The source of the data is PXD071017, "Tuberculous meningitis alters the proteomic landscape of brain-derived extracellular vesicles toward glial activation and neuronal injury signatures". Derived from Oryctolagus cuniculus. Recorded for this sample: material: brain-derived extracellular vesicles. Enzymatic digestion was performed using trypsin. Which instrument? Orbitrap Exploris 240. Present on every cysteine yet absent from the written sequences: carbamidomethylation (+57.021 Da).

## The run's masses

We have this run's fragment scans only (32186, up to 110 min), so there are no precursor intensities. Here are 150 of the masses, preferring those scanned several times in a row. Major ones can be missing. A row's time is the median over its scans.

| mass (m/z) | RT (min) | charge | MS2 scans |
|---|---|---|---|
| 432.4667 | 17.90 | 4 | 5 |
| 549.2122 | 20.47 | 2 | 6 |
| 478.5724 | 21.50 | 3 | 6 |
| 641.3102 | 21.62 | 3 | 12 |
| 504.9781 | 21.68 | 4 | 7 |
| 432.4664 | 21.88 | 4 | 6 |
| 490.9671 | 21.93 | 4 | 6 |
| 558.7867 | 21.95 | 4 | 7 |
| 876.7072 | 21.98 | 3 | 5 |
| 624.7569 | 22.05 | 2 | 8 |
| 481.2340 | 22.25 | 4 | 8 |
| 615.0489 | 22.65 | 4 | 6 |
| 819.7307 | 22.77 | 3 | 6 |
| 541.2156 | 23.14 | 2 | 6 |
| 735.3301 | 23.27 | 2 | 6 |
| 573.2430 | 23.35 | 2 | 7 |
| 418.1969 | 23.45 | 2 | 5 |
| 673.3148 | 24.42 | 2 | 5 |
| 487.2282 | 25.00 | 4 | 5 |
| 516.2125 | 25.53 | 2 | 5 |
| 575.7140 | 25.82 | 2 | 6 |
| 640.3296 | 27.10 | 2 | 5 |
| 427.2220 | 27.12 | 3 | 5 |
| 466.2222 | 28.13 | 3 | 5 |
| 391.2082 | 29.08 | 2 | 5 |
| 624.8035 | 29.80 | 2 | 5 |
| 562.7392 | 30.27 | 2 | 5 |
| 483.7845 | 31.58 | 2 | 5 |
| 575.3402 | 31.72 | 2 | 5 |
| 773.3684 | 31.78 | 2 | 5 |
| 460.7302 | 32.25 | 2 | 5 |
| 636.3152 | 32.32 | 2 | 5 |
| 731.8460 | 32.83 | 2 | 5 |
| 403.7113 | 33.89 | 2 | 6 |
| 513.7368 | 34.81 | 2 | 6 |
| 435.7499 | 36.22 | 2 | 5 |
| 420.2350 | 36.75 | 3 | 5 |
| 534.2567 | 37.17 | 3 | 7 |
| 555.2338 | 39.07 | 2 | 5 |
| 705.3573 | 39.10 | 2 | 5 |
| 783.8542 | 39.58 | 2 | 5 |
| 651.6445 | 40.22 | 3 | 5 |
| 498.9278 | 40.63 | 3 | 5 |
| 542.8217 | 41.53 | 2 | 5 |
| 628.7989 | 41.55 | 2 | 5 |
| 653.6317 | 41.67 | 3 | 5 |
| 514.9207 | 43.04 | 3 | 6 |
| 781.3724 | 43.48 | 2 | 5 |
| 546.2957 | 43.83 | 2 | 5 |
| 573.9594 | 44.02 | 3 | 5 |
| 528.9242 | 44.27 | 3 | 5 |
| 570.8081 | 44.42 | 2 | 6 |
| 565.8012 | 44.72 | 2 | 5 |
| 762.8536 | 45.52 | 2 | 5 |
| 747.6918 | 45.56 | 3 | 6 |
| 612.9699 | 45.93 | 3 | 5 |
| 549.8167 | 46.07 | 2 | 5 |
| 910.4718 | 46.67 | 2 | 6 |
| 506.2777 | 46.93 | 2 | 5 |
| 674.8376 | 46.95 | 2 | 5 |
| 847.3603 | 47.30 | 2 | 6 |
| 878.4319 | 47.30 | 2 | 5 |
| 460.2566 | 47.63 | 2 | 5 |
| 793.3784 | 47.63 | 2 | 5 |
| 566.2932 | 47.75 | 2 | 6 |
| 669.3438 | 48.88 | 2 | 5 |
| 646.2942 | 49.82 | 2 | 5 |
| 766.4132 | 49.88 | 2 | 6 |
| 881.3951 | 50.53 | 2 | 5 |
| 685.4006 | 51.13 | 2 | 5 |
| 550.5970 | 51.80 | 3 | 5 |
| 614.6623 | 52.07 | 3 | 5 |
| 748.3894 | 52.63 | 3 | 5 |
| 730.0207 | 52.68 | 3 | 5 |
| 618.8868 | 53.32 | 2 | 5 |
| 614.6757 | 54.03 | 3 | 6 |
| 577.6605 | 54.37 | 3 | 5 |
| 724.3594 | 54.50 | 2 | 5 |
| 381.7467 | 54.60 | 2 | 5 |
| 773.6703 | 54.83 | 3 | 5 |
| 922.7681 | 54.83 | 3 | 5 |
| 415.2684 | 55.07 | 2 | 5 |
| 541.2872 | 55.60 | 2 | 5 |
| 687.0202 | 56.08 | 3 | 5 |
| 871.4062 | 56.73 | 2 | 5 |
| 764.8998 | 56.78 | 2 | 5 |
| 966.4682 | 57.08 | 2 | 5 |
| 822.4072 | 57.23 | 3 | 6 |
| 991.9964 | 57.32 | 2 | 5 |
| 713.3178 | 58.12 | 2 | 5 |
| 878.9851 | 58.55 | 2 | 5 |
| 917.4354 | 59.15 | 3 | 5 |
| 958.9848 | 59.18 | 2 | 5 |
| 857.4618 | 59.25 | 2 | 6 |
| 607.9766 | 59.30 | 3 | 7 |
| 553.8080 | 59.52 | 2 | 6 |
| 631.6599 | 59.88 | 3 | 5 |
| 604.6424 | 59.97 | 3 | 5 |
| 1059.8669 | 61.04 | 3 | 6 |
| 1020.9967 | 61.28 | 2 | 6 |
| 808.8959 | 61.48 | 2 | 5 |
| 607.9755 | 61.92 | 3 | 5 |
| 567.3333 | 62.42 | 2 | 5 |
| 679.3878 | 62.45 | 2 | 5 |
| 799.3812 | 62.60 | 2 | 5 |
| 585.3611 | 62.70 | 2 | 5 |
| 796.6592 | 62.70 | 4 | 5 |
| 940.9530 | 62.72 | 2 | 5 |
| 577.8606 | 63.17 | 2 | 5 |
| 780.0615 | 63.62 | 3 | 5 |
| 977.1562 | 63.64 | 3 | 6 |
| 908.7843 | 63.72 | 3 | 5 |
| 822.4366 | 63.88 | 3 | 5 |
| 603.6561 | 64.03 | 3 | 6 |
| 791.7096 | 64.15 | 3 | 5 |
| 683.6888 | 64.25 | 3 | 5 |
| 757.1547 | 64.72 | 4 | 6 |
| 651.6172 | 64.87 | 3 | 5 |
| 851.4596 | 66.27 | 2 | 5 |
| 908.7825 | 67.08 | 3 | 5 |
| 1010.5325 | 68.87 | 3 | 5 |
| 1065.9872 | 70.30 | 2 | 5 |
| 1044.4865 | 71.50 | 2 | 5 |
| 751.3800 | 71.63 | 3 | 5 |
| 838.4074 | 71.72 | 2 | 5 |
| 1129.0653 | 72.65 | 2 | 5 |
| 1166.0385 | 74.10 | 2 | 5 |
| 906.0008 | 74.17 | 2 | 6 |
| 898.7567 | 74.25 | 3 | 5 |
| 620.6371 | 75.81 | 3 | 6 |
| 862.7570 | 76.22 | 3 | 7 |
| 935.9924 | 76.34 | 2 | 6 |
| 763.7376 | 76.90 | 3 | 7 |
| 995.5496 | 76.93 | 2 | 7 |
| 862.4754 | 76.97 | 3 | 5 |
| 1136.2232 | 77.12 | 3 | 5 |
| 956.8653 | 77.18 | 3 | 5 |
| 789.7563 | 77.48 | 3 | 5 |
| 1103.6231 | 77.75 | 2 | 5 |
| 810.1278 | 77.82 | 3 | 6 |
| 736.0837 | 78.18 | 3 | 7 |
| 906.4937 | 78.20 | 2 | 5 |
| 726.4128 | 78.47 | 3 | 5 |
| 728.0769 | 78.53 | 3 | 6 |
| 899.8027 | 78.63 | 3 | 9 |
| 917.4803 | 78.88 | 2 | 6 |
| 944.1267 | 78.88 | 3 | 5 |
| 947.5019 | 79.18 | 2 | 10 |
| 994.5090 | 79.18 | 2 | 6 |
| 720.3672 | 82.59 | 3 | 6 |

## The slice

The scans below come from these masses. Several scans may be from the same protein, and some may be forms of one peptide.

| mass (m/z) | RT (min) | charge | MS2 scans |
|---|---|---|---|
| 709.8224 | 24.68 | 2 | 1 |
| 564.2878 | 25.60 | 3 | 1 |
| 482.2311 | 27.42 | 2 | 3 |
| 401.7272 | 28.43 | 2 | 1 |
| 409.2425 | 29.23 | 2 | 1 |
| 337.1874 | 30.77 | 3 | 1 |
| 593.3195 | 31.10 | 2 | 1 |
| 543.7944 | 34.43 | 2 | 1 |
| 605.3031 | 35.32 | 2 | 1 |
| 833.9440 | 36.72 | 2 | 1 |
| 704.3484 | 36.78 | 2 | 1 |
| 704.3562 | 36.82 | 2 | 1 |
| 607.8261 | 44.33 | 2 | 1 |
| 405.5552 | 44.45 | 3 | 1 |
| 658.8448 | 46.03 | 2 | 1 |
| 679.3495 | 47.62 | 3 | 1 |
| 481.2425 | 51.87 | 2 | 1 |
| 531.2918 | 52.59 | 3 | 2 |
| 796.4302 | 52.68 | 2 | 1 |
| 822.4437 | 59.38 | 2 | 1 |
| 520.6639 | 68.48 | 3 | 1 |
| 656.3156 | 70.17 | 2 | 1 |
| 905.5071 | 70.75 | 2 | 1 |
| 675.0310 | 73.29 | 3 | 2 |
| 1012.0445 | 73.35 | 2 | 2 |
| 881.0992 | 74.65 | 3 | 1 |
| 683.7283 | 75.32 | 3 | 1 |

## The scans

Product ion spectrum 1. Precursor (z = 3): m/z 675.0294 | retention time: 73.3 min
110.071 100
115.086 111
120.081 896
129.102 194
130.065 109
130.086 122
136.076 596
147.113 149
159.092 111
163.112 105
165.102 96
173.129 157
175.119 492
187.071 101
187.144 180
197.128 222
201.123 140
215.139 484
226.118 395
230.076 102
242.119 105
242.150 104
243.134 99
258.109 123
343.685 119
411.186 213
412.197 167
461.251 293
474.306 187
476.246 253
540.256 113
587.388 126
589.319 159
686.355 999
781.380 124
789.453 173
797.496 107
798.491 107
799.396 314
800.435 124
Matched peaks: 129.102 y1-H2O | 130.086 y1-NH3 | 147.113 y1 | 159.092 immonium W | 215.139 a2 | 242.150 int. AAV | 243.134 b2 | 258.109 int. GEA | 343.685 y5++ | 411.186 b4-H2O | 412.197 int. PQW | 461.251 y3 | 540.256 int. PQWQ | 686.355 y5 | 781.380 b8-H2O
Sequence: EIADLGEALAAAVIPQWQK
Chance of being right: 90%
From: Alanine--tRNA ligase (AARS, G1SW24)

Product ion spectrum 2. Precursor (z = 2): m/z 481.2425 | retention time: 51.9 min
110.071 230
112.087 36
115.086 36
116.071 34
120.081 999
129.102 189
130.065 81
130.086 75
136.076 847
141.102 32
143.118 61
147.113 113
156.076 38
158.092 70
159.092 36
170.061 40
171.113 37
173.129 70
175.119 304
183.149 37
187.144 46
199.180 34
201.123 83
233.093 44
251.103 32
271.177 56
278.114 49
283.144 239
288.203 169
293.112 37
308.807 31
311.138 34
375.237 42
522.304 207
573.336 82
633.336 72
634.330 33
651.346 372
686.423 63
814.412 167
Matched peaks: 112.087 immonium R-NH3 | 120.081 immonium F | 136.076 immonium Y | 158.092 y1-NH3 | 173.129 int. SI-CO | 175.119 y1 | 201.123 int. SI | 271.177 y2-NH3 | 283.144 a2 | 288.203 y2 | 293.112 int. YE | 311.138 b2 | 375.237 y3 | 522.304 y4 | 633.336 y5-H2O | 651.346 y5 | 814.412 y6
Sequence: FYEFSIR
Chance of being right: 99%
From: CYFIP related Rac1 interactor A (CYRIA, G1SU04)

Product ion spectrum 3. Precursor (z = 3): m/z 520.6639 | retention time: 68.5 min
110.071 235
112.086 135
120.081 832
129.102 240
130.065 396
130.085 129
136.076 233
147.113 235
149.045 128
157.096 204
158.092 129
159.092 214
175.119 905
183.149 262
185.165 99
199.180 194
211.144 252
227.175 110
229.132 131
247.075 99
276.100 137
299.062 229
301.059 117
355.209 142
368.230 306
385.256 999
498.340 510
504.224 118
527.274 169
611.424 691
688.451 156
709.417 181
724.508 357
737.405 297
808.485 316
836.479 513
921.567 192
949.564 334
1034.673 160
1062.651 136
Matched peaks: 112.086 immonium R-NH3 | 157.096 a2 | 158.092 y1-NH3 | 159.092 immonium W | 175.119 y1 | 183.149 int. PL-CO | 199.180 int. LL-CO | 211.144 int. PL | 227.175 int. LL | 368.230 y3-NH3 | 385.256 y3 | 498.340 y4 | 527.274 b4 | 611.424 y5 | 688.451 y11++ | 709.417 a6 | 724.508 y6 | 737.405 b6 | 808.485 a7 | 836.479 b7 | 921.567 a8 | 949.564 b8 | 1062.651 b9
Sequence: SPWRPLVLLIPLR
Chance of being right: 99%
From: Cysteine protease (ATG4B, G1TYR8)

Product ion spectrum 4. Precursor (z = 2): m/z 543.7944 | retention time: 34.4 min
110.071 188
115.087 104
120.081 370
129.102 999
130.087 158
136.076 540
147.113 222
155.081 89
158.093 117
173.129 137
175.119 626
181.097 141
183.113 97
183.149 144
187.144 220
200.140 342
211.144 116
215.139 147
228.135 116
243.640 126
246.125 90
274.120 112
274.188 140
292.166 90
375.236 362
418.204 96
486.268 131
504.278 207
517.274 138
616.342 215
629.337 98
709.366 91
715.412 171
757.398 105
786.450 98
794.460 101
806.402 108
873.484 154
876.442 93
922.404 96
Matched peaks: 158.093 y1-NH3 | 175.119 y1 | 228.135 int. VGA | 418.204 y4 | 517.274 y5 | 616.342 y6 | 715.412 y7 | 786.450 y8 | 873.484 y9
Sequence: GGVSAVVVGADR
Chance of being right: 90%
From: Methylthioribose-1-phosphate isomerase (MRI1, G1TPW2)

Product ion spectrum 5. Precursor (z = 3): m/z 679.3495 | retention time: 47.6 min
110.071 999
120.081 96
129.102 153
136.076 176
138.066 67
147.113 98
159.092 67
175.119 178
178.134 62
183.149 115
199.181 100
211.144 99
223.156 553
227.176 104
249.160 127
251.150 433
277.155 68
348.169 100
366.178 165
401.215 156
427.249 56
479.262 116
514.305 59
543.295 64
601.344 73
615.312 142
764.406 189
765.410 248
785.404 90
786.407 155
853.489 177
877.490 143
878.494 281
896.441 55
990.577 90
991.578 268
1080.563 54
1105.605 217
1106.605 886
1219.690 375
Matched peaks: 159.092 immonium W | 175.119 y1 | 183.149 a2 | 211.144 b2 | 401.215 y3 | 427.249 y7++ | 853.489 y7
Sequence: LPLWQQACADPNKIPER
Chance of being right: 90%
From: IMD domain-containing protein (G1TPT3)
Likely co-fragmented peptide: HLDIIYAINQR, 2+, precursor 678.38. Ions: 251.150 b2 | 366.178 b3 | 479.262 b4 | 601.344 y5 | 764.406 y6 | 877.490 y7 | 990.577 y8 | 1105.605 y9

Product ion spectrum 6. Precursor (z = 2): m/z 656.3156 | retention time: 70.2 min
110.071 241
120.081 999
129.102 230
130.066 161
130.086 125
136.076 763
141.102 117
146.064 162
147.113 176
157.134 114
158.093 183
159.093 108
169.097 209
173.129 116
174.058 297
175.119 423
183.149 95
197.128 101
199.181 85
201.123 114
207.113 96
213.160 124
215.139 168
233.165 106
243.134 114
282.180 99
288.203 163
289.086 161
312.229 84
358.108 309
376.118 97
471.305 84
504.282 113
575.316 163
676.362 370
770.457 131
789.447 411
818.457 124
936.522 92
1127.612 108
Matched peaks: 120.081 immonium F | 146.064 a1 | 158.093 y1-NH3 | 174.058 b1 | 175.119 y1 | 197.128 int. LT-H2O | 215.139 int. LT | 243.134 int. EI | 288.203 y2 | 289.086 b2 | 358.108 b3-H2O | 376.118 b3 | 504.282 y4 | 575.316 y5 | 676.362 y6 | 789.447 y7 | 936.522 y8
Sequence: (ac)-MDSFLTASEIR
Chance of being right: 99%
From: Alanine--tRNA ligase (AARS, G1SW24)

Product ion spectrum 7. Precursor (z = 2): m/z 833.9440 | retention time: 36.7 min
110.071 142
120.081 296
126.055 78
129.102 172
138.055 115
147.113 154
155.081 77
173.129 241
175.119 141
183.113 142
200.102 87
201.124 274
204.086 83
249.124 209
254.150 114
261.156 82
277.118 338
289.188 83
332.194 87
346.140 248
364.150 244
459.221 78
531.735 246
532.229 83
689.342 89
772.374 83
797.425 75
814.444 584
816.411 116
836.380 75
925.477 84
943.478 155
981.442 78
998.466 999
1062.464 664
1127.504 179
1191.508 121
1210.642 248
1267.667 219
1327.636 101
Matched peaks: 129.102 y1-H2O | 147.113 y1 | 173.129 a2 | 183.113 b2-H2O | 201.124 b2 | 254.150 b3-H2O | 261.156 y2 | 332.194 y3 | 814.444 y8 | 925.477 y9-H2O | 943.478 y9 | 1210.642 y12 | 1267.667 y13
Sequence: VTAQGPGLEPTGNIANK
Chance of being right: 99%
From: Filamin A, alpha isoform 2 (Predicted) (FLNA, B7NZP9)

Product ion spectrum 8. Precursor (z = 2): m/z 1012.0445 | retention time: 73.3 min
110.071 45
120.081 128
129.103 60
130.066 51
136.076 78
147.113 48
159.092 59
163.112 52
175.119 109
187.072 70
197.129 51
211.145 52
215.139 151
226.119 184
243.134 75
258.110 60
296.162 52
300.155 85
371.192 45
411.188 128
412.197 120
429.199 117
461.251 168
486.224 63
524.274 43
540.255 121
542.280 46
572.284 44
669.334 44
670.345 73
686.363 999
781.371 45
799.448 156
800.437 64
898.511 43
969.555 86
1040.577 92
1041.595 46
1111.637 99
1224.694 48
The same neutral mass as scan 1, in a different charge state and at about the same time. The peaks in common include that scan's b2, y1, y3 and y5.
Matched peaks: 129.103 y1-H2O | 147.113 y1 | 159.092 immonium W | 187.072 int. AD | 211.145 int. IP | 215.139 a2 | 226.119 int. PQ | 243.134 b2 | 258.110 int. GEA | 296.162 b3-H2O | 300.155 int. IAD | 371.192 int. LGEA | 411.188 b4-H2O | 412.197 int. PQW | 429.199 b4 | 461.251 y3 | 524.274 b5-H2O | 540.255 int. PQWQ | 542.280 b5 | 572.284 y4-NH3 | 669.334 y5-NH3 | 686.363 y5 | 781.371 b8-H2O | 799.448 y6 | 898.511 y7 | 969.555 y8 | 1040.577 y9 | 1111.637 y10 | 1224.694 y11
Sequence: EIADLGEALAAAVIPQWQK
Chance of being right: 99%
From: Alanine--tRNA ligase (AARS, G1SW24)

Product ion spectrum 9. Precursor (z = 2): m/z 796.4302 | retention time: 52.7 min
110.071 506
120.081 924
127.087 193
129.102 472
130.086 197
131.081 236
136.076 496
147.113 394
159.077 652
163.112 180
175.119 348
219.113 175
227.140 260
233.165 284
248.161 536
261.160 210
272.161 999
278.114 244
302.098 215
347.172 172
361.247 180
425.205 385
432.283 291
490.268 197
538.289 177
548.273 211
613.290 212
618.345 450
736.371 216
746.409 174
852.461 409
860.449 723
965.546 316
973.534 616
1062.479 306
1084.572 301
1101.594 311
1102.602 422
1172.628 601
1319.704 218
Matched peaks: 110.071 immonium H | 136.076 immonium Y | 175.119 y1 | 278.114 b3 | 490.268 b5 | 852.461 y8 | 965.546 y9 | 1102.602 y10
Sequence: GGYVLHIGTVYGSLR
Chance of being right: 90%
From: Alanine--tRNA ligase (AARS, G1SW24)
Likely co-fragmented peptide: SALFAQLNQGEAITK, 2+, precursor 795.93. Ions: 147.113 y1 | 159.077 b2 | 248.161 y2 | 272.161 b3 | 361.247 y3 | 432.283 y4 | 618.345 y6 | 746.409 y7 | 860.449 y8 | 973.534 y9 | 1101.594 y10 | 1172.628 y11 | 1319.704 y12

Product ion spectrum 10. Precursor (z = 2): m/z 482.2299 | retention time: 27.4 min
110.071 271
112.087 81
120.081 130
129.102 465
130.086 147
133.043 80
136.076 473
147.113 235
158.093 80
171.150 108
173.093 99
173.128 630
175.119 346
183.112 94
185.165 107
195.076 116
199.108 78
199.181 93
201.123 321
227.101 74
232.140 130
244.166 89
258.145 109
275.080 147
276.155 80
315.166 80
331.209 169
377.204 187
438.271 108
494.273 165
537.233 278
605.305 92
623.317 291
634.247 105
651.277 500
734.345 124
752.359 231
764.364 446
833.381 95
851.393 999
Matched peaks: 112.087 immonium R-NH3 | 136.076 immonium Y | 158.093 y1-NH3 | 175.119 y1 | 195.076 b2-NH3 | 232.140 y2 | 331.209 y3 | 494.273 y4 | 605.305 y5-H2O | 623.317 y5 | 734.345 y6-H2O | 752.359 y6
Sequence: NPEEYVGR
Chance of being right: 99%
From: NmrA-like family domain-containing protein 1 (NMRAL1, G1SRN2)

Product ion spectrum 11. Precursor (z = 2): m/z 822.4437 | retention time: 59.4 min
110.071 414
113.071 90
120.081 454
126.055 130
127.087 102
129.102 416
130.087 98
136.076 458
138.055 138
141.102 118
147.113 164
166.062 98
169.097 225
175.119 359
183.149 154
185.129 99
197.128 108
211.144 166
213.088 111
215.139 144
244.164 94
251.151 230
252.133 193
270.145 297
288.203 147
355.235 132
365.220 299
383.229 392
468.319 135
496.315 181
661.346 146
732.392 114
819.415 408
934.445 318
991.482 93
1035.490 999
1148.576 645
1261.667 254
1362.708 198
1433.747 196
Matched peaks: 141.102 int. PA-CO | 169.097 int. PA | 175.119 y1 | 183.149 a2 | 197.128 int. TL-H2O | 211.144 b2 | 215.139 int. TL | 252.133 int. PAT-H2O | 270.145 int. PAT | 355.235 a4 | 365.220 b4-H2O | 383.229 b4 | 468.319 a5 | 496.315 b5 | 661.346 y7 | 819.415 y9 | 934.445 y10 | 1035.490 y11 | 1148.576 y12 | 1261.667 y13 | 1362.708 y14 | 1433.747 y15
Sequence: IPATLITDSAAAAAMAR
Chance of being right: 99%
From: Methylthioribose-1-phosphate isomerase (MRI1, G1TPW2)

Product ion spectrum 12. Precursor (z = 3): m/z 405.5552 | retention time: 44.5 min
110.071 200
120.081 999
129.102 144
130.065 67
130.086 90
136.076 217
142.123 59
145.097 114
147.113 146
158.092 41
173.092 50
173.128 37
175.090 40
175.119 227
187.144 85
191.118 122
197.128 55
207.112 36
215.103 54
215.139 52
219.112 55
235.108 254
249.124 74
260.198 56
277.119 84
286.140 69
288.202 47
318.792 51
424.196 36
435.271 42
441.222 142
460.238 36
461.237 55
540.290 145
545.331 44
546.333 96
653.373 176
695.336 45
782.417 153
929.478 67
Matched peaks: 110.071 immonium H | 120.081 immonium F | 145.097 int. TA-CO | 158.092 y1-NH3 | 173.092 int. TA | 175.119 y1 | 187.144 a2 | 191.118 int. AF-CO | 197.128 b2-H2O | 215.139 b2 | 219.112 int. AF | 249.124 int. FE-CO | 277.119 int. FE | 424.196 y3-NH3 | 441.222 y3 | 461.237 int. AFEL | 540.290 y4 | 653.373 y5 | 782.417 y6 | 929.478 y7
Sequence: LTAFELVHER
Chance of being right: 99%
From: Methylthioribose-1-phosphate isomerase (MRI1, G1TPW2)

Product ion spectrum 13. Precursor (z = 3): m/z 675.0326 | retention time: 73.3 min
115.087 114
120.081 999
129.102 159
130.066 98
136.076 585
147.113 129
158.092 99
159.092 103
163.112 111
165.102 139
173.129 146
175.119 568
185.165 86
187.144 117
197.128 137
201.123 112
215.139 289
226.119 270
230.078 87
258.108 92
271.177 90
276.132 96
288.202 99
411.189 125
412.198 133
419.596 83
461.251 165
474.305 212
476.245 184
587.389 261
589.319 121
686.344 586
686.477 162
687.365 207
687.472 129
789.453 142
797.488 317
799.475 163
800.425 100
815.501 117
Matched peaks: 129.102 y1-H2O | 147.113 y1 | 159.092 immonium W | 215.139 a2 | 411.189 b4-H2O | 461.251 y3 | 589.319 y4 | 789.453 y15-NH3++
Sequence: EIADLGEALAAAVIPQWQK
Chance of being right: 60%
From: Alanine--tRNA ligase (AARS, G1SW24), if the peptide is right

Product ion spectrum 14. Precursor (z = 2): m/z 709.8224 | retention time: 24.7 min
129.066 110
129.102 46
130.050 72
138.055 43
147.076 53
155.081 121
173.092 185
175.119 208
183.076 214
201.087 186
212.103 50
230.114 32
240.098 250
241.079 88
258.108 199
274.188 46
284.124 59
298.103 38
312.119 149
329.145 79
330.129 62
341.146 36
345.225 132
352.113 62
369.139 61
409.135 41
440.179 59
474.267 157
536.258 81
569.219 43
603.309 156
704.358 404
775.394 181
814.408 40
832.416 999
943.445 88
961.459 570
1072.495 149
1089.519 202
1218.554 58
Matched peaks: 129.066 int. GA | 173.092 a2 | 175.119 y1 | 183.076 b2-H2O | 201.087 b2 | 212.103 int. GAT-H2O | 230.114 int. GAT | 240.098 int. EQ-H2O | 258.108 int. EQ | 274.188 y2 | 312.119 b3-H2O | 329.145 int. AEQ | 330.129 b3 | 345.225 y3 | 440.179 b4-H2O | 474.267 y4 | 536.258 y10-H2O++ | 569.219 b5-H2O | 603.309 y5 | 704.358 y6 | 775.394 y7 | 814.408 y8-H2O | 832.416 y8 | 943.445 y9-H2O | 961.459 y9 | 1072.495 y10-NH3 | 1089.519 y10 | 1218.554 y11
Sequence: EAEQEGATEEAVR
Chance of being right: 99%
From: Methylthioribose-1-phosphate isomerase (MRI1, G1TPW2)

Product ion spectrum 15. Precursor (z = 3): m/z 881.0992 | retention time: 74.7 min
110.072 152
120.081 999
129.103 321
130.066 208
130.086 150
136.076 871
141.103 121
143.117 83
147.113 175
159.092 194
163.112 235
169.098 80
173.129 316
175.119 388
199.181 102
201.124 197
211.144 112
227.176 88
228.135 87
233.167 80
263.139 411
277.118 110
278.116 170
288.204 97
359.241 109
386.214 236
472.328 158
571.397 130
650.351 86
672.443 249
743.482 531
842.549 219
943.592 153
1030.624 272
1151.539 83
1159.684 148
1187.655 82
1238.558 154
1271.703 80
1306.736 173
Matched peaks: 120.081 immonium F | 136.076 immonium Y | 173.129 int. TV-CO | 175.119 y1 | 201.124 int. TV | 263.139 int. YV | 277.118 int. FE | 278.116 b2 | 288.204 y2 | 359.241 y3 | 472.328 y4 | 571.397 y5 | 672.443 y6 | 743.482 y7 | 842.549 y8 | 943.592 y9 | 1030.624 y10 | 1159.684 y11 | 1306.736 y12
Sequence: YNYQADSSGSYVFESTVATVLALR
Chance of being right: 99%
From: Alanine--tRNA ligase (AARS, G1SW24)

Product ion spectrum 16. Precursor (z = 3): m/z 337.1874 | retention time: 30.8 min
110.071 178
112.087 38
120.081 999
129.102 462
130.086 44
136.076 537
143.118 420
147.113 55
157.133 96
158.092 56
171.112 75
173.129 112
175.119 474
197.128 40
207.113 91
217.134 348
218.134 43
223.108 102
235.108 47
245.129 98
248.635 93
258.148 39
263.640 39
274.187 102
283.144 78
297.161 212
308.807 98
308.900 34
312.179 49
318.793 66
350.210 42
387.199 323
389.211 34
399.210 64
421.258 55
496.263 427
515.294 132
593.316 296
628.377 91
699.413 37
Matched peaks: 112.087 immonium R-NH3 | 120.081 immonium F | 136.076 immonium Y | 158.092 y1-NH3 | 175.119 y1 | 207.113 int. YA-CO | 235.108 int. YA | 258.148 y4++ | 283.144 a2 | 312.179 b5++ | 350.210 y6++ | 387.199 y3 | 515.294 y4 | 628.377 y5 | 699.413 y6
Sequence: FYALKPDR
Chance of being right: 99%
From: NmrA-like family domain-containing protein 1 (NMRAL1, G1SRN2)

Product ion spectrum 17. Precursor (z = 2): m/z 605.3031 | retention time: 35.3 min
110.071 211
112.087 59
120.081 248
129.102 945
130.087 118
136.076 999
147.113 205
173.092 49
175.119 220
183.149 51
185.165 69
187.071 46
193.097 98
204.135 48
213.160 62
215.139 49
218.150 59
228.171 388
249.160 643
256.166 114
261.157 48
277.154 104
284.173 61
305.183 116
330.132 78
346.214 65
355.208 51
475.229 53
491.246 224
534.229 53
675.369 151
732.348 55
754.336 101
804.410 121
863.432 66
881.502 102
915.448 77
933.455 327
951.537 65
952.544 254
Matched peaks: 129.102 y1-H2O | 130.087 y1-NH3 | 136.076 immonium Y | 147.113 y1 | 187.071 int. GE | 218.150 y2 | 249.160 a2 | 277.154 b2 | 305.183 y3 | 330.132 int. EEA | 491.246 y5 | 675.369 y7 | 804.410 y8 | 915.448 y9-H2O | 933.455 y9
Sequence: YIEEAIGESAK
Chance of being right: 99%
From: Vesicular glutamate transporter 1 (SLC17A7, G1T439)

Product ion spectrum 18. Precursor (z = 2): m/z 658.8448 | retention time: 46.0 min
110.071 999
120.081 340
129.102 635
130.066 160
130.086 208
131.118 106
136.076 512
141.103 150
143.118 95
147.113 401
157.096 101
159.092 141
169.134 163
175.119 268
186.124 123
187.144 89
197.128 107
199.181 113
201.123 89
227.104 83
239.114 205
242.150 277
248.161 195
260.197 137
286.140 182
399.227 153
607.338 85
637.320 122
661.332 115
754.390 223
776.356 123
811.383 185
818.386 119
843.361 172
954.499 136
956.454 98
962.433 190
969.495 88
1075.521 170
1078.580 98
Matched peaks: 110.071 immonium H | 120.081 immonium F | 129.102 y1-H2O | 130.086 y1-NH3 | 147.113 y1 | 239.114 b2 | 248.161 y2 | 843.361 b8 | 956.454 b9 | 1078.580 y10
Sequence: HTAEEFAGLLTK
Chance of being right: 90%
From: NmrA-like family domain-containing protein 1 (NMRAL1, G1SRN2)
Likely co-fragmented peptide: LQIWDTAGQER, 2+, precursor 658.83. Ions: 175.119 y1 | 242.150 b2 | 661.332 y6 | 776.356 y7 | 962.433 y8 | 1075.521 y9

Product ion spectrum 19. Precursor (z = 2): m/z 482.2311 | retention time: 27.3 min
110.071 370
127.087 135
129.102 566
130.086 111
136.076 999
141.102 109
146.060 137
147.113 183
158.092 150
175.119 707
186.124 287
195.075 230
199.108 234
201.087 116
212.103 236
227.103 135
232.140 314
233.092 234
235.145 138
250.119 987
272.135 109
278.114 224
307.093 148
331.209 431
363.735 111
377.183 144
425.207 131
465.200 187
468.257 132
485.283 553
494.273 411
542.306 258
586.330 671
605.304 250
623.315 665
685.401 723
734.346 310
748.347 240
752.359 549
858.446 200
Same precursor as scan 10 and at about the same time. Recurring here: scan 10's y1, y2, y3, y4, y5 and y6.
Matched peaks: 136.076 immonium Y | 158.092 y1-NH3 | 175.119 y1 | 195.075 b2-NH3 | 199.108 int. PE-CO | 212.103 b2 | 227.103 int. PE | 232.140 y2 | 331.209 y3 | 425.207 y7++ | 494.273 y4 | 605.304 y5-H2O | 623.315 y5 | 734.346 y6-H2O | 752.359 y6
Sequence: NPEEYVGR
Chance of being right: 99%
From: NmrA-like family domain-containing protein 1 (NMRAL1, G1SRN2)
Likely co-fragmented peptide: NYVTPVNR, 2+, precursor 481.76. Ions: 278.114 b2 | 377.183 b3 | 485.283 y4 | 586.330 y5 | 685.401 y6

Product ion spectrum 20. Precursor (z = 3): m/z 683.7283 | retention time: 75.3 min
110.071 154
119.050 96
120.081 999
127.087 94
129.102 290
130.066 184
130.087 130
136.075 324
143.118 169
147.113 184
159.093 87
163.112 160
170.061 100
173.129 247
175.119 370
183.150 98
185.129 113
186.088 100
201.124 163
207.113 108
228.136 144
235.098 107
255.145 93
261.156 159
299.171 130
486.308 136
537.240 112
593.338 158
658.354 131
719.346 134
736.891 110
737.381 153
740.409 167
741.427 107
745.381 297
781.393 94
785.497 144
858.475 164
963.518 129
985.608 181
Matched peaks: 127.087 a2 | 129.102 y1-H2O | 130.087 y1-NH3 | 147.113 y1 | 255.145 a3 | 261.156 y2 | 781.393 b8 | 785.497 y7 | 985.608 y9
Sequence: GPQLAAENLGISLANLLLNK
Chance of being right: 90%
From: Porphobilinogen deaminase (HMBS, G1T8V6)

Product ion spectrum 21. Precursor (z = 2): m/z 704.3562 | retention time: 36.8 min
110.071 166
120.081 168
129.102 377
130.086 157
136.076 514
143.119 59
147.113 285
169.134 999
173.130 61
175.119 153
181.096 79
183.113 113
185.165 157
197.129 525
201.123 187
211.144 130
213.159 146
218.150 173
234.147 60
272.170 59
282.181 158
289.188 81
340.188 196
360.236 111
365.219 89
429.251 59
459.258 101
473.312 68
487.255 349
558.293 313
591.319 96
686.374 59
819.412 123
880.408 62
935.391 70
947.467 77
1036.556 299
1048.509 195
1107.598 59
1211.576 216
Matched peaks: 129.102 y1-H2O | 130.086 y1-NH3 | 136.076 immonium Y | 147.113 y1 | 169.134 a2 | 197.129 b2 | 201.123 y2-NH3 | 218.150 y2 | 289.188 y3 | 473.312 y5 | 819.412 y8 | 935.391 b8 | 947.467 y9 | 1048.509 y10 | 1211.576 y11
Sequence: PVYTQDCALAAAK
Chance of being right: 90%
From: Alanine--tRNA ligase (AARS, G1SW24)

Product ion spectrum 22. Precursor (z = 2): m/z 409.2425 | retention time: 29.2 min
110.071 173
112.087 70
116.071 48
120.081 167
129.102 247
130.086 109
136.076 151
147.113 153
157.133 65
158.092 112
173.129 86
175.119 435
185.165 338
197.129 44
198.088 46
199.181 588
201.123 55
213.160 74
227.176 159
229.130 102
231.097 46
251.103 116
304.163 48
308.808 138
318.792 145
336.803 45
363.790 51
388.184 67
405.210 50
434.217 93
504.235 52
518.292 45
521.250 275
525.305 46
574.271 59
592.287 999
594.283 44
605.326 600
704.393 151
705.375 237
Matched peaks: 112.087 immonium R-NH3 | 158.092 y1-NH3 | 175.119 y1 | 185.165 a2 | 213.160 b2 | 304.163 y2 | 388.184 y3-NH3 | 405.210 y3 | 518.292 y4 | 605.326 y5 | 704.393 y6
Sequence: IVSITER
Chance of being right: 95%
From: Zinc finger RNA-binding protein (ZFR, G1TCA0)

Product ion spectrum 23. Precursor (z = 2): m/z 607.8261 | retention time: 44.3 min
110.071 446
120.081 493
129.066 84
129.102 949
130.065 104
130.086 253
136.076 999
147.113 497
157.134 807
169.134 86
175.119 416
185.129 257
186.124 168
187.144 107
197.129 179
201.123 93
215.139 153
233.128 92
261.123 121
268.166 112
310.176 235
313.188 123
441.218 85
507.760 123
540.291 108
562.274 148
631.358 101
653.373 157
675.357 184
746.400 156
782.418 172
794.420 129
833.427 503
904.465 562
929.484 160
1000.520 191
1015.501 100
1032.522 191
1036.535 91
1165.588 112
Same neutral mass as scan 12, in a different charge state and at about the same time. Shared peaks include scan 12's b2, y1, y3, y4, y5, y6 and y7.
Matched peaks: 110.071 immonium H | 120.081 immonium F | 175.119 y1 | 187.144 a2 | 197.129 b2-H2O | 215.139 b2 | 268.166 b3-H2O | 441.218 y3 | 540.291 y4 | 653.373 y5 | 782.418 y6 | 929.484 y7 | 1000.520 y8
Sequence: LTAFELVHER
Chance of being right: 90%
From: Methylthioribose-1-phosphate isomerase (MRI1, G1TPW2)

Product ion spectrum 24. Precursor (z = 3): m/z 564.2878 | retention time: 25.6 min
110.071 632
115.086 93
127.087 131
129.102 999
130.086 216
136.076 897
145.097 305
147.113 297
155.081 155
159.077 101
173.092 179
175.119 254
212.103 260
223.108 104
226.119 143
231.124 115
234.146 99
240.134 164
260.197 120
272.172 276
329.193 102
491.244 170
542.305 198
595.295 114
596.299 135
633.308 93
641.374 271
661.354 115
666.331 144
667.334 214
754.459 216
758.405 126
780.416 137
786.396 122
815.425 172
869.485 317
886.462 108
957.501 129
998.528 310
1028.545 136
Matched peaks: 110.071 immonium H | 129.102 y1-H2O | 130.086 y1-NH3 | 145.097 a2 | 147.113 y1 | 155.081 b2-H2O | 173.092 b2 | 212.103 b3-H2O | 226.119 int. GAP | 234.146 y2 | 491.244 y5 | 661.354 y7 | 758.405 y8 | 815.425 y9 | 886.462 y10 | 957.501 y11 | 1028.545 y12
Sequence: ATGAPQHAAAGPGLADASK
Chance of being right: 99%
From: Filamin A, alpha isoform 2 (Predicted) (FLNA, B7NZP9)
Likely co-fragmented peptide: KEDIVVNPGR, 2+, precursor 563.81. Ions: 175.119 y1 | 329.193 y3 | 542.305 y5 | 641.374 y6 | 754.459 y7 | 869.485 y8 | 998.528 y9

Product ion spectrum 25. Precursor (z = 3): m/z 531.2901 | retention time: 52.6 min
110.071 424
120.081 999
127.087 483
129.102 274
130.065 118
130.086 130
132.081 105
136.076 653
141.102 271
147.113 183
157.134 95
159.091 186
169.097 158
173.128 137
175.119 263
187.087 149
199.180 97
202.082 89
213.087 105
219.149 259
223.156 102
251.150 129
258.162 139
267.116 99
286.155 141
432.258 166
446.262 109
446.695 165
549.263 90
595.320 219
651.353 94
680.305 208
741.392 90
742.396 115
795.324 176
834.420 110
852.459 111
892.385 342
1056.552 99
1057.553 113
Matched peaks: 110.071 immonium H | 136.076 immonium Y | 175.119 y1 | 432.258 y4 | 595.320 y5 | 852.459 y8
Sequence: GGYVLHIGTVYGSLR
Chance of being right: 90%
From: Alanine--tRNA ligase (AARS, G1SW24)

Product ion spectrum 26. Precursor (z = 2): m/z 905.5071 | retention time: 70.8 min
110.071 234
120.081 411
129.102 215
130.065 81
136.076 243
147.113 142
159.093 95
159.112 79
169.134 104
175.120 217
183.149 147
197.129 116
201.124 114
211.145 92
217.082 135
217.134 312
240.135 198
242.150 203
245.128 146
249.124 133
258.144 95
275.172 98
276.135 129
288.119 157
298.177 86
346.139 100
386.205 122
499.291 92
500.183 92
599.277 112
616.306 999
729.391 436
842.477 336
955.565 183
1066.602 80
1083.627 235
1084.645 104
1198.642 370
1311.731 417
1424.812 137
Matched peaks: 175.120 y1 | 183.149 int. LP-CO | 201.124 int. SL | 211.145 int. LP | 240.135 b3-H2O | 242.150 int. LQ | 245.128 y2-NH3 | 258.144 b3 | 386.205 b4 | 499.291 b5 | 599.277 y5-NH3 | 616.306 y5 | 729.391 y6 | 842.477 y7 | 955.565 y8 | 1066.602 y9-NH3 | 1083.627 y9 | 1198.642 y10 | 1311.731 y11 | 1424.812 y12
Sequence: GSLQILDQLLLPEQSR
Chance of being right: 99%
From: Methylthioribose-1-phosphate isomerase (MRI1, G1TPW2)

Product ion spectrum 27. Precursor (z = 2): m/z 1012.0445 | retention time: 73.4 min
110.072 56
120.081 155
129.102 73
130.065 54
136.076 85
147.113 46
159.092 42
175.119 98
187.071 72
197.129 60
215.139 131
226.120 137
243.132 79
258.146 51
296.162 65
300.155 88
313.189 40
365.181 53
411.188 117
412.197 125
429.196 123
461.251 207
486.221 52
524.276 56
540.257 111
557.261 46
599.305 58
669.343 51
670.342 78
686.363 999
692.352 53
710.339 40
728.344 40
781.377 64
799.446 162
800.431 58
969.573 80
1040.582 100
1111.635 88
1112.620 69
Same precursor as scan 8 and at about the same time. Shared peaks include that scan's b2, b4, y1, y3, y5, y6, y9 and y10.
Matched peaks: 129.102 y1-H2O | 147.113 y1 | 159.092 immonium W | 187.071 int. AD | 215.139 a2 | 226.120 int. PQ | 243.132 b2 | 258.146 y2-NH3 | 296.162 b3-H2O | 300.155 int. IAD | 313.189 int. AAAV | 411.188 b4-H2O | 412.197 int. PQW | 429.196 b4 | 461.251 y3 | 524.276 b5-H2O | 540.257 int. PQWQ | 599.305 b6 | 669.343 y5-NH3 | 686.363 y5 | 710.339 b7-H2O | 728.344 b7 | 781.377 b8-H2O | 799.446 y6 | 1040.582 y9 | 1111.635 y10
Sequence: EIADLGEALAAAVIPQWQK
Chance of being right: 99%
From: Alanine--tRNA ligase (AARS, G1SW24)

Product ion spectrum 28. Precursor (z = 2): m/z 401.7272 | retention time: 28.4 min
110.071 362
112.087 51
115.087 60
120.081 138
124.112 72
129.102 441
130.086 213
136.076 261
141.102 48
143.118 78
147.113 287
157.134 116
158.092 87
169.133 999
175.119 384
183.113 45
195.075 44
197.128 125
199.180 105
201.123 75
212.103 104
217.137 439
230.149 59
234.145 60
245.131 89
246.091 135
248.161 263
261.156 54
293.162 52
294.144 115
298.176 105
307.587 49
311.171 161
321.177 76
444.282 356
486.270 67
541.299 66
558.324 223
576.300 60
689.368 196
Matched peaks: 129.102 y1-H2O | 130.086 y1-NH3 | 147.113 y1 | 217.137 a2 | 230.149 y2-H2O | 245.131 b2 | 248.161 y2 | 298.176 int. PVT | 311.171 int. NPV | 444.282 y4 | 541.299 y5-NH3 | 558.324 y5 | 689.368 y6
Sequence: LMNPVTK
Chance of being right: 99%
From: Vesicular glutamate transporter 1 (SLC17A7, G1T439)

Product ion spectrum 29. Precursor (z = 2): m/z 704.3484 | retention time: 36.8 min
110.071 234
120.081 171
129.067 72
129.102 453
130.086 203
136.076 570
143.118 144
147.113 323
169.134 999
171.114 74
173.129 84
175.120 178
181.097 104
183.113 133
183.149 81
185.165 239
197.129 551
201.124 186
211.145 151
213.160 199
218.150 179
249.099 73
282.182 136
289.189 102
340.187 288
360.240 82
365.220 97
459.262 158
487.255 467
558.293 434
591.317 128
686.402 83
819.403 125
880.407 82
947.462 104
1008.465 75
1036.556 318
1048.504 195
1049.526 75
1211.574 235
Same precursor as scan 21 and at about the same time. Recurring here: scan 21's b2, y1, y2, y3, y8, y9, y10 and y11.
Matched peaks: 129.102 y1-H2O | 130.086 y1-NH3 | 136.076 immonium Y | 147.113 y1 | 169.134 a2 | 197.129 b2 | 201.124 y2-NH3 | 218.150 y2 | 289.189 y3 | 819.403 y8 | 947.462 y9 | 1048.504 y10 | 1211.574 y11
Sequence: PVYTQDCALAAAK
Chance of being right: 99%
From: Alanine--tRNA ligase (AARS, G1SW24)

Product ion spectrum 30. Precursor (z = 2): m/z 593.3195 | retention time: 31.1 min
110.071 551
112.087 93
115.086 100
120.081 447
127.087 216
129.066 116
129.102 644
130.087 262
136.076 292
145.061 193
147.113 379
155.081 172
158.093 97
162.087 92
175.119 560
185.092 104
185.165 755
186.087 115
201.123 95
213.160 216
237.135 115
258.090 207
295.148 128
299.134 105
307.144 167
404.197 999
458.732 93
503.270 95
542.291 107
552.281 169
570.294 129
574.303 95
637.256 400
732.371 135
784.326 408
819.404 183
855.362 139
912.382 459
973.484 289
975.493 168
Matched peaks: 129.102 y1-H2O | 130.087 y1-NH3 | 147.113 y1 | 185.165 a2 | 213.160 b2 | 299.134 int. GPSG | 307.144 y2 | 404.197 y3 | 458.732 y9++ | 503.270 y4 | 574.303 y5 | 732.371 y7 | 819.404 y8 | 973.484 y10
Sequence: IVGPSGTAVPCK
Chance of being right: 99%
From: Filamin A, alpha isoform 2 (Predicted) (FLNA, B7NZP9)

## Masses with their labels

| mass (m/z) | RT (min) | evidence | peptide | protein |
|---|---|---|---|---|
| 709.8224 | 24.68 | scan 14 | EAEQEGATEEAVR | MRI1 |
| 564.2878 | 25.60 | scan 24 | ATGAPQHAAAGPGLADASK | FLNA |
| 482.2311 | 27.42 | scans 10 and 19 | NPEEYVGR | NMRAL1 |
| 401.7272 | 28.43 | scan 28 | LMNPVTK | SLC17A7 |
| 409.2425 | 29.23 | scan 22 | IVSITER | ZFR |
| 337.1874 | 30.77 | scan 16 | FYALKPDR | NMRAL1 |
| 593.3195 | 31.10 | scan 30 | IVGPSGTAVPCK | FLNA |
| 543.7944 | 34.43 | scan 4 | GGVSAVVVGADR | MRI1 |
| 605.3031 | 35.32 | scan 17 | YIEEAIGESAK | SLC17A7 |
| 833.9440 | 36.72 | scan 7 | VTAQGPGLEPTGNIANK | FLNA |
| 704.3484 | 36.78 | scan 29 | PVYTQDCALAAAK | AARS |
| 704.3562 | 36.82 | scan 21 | PVYTQDCALAAAK | AARS |
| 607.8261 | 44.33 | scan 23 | LTAFELVHER | MRI1 |
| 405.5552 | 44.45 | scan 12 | LTAFELVHER | MRI1 |
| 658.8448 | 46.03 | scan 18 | HTAEEFAGLLTK | NMRAL1 |
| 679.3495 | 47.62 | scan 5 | LPLWQQACADPNKIPER | IMD domain-containing protein (G1TPT3) |
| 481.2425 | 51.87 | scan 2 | FYEFSIR | CYRIA |
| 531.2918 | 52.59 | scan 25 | GGYVLHIGTVYGSLR | AARS |
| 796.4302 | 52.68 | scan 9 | GGYVLHIGTVYGSLR | AARS |
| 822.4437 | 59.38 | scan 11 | IPATLITDSAAAAAMAR | MRI1 |
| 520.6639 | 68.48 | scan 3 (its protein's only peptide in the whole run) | SPWRPLVLLIPLR | ATG4B (rests on one peptide) |
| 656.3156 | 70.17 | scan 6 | (ac)-MDSFLTASEIR | AARS |
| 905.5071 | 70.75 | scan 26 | GSLQILDQLLLPEQSR | MRI1 |
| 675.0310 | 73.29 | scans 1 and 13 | EIADLGEALAAAVIPQWQK | AARS |
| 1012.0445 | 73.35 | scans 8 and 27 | EIADLGEALAAAVIPQWQK | AARS |
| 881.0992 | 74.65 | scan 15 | YNYQADSSGSYVFESTVATVLALR | AARS |
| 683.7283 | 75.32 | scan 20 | GPQLAAENLGISLANLLLNK | HMBS |

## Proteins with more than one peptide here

- Scans 1, 6, 8, 9, 15, 21, 25, 27 and 29: 5 peptides of Alanine--tRNA ligase (AARS, G1SW24). These scans cover residues 1-11, 472-495, 555-569, 650-662 and 779-797 of its 953 residues. Scan 13 may belong here too.
- Scans 4, 11, 12, 14, 23 and 26: 5 peptides of Methylthioribose-1-phosphate isomerase (MRI1, G1TPW2). These scans cover residues 11-26, 110-122 and 211-249 of its 365 residues.
- Scans 7, 24 and 30: 3 peptides of Filamin A, alpha isoform 2 (Predicted) (FLNA, B7NZP9). These scans cover residues 383-399, 1007-1018 and 2540-2558 of its 2646 residues.
- Scans 10, 16, 18 and 19: 3 peptides of NmrA-like family domain-containing protein 1 (NMRAL1, G1SRN2). These scans cover residues 203-210, 219-230 and 263-270 of its 299 residues.
- Scans 17 and 28: 2 peptides of Vesicular glutamate transporter 1 (SLC17A7, G1T439). These scans cover residues 273-290 of its 560 residues.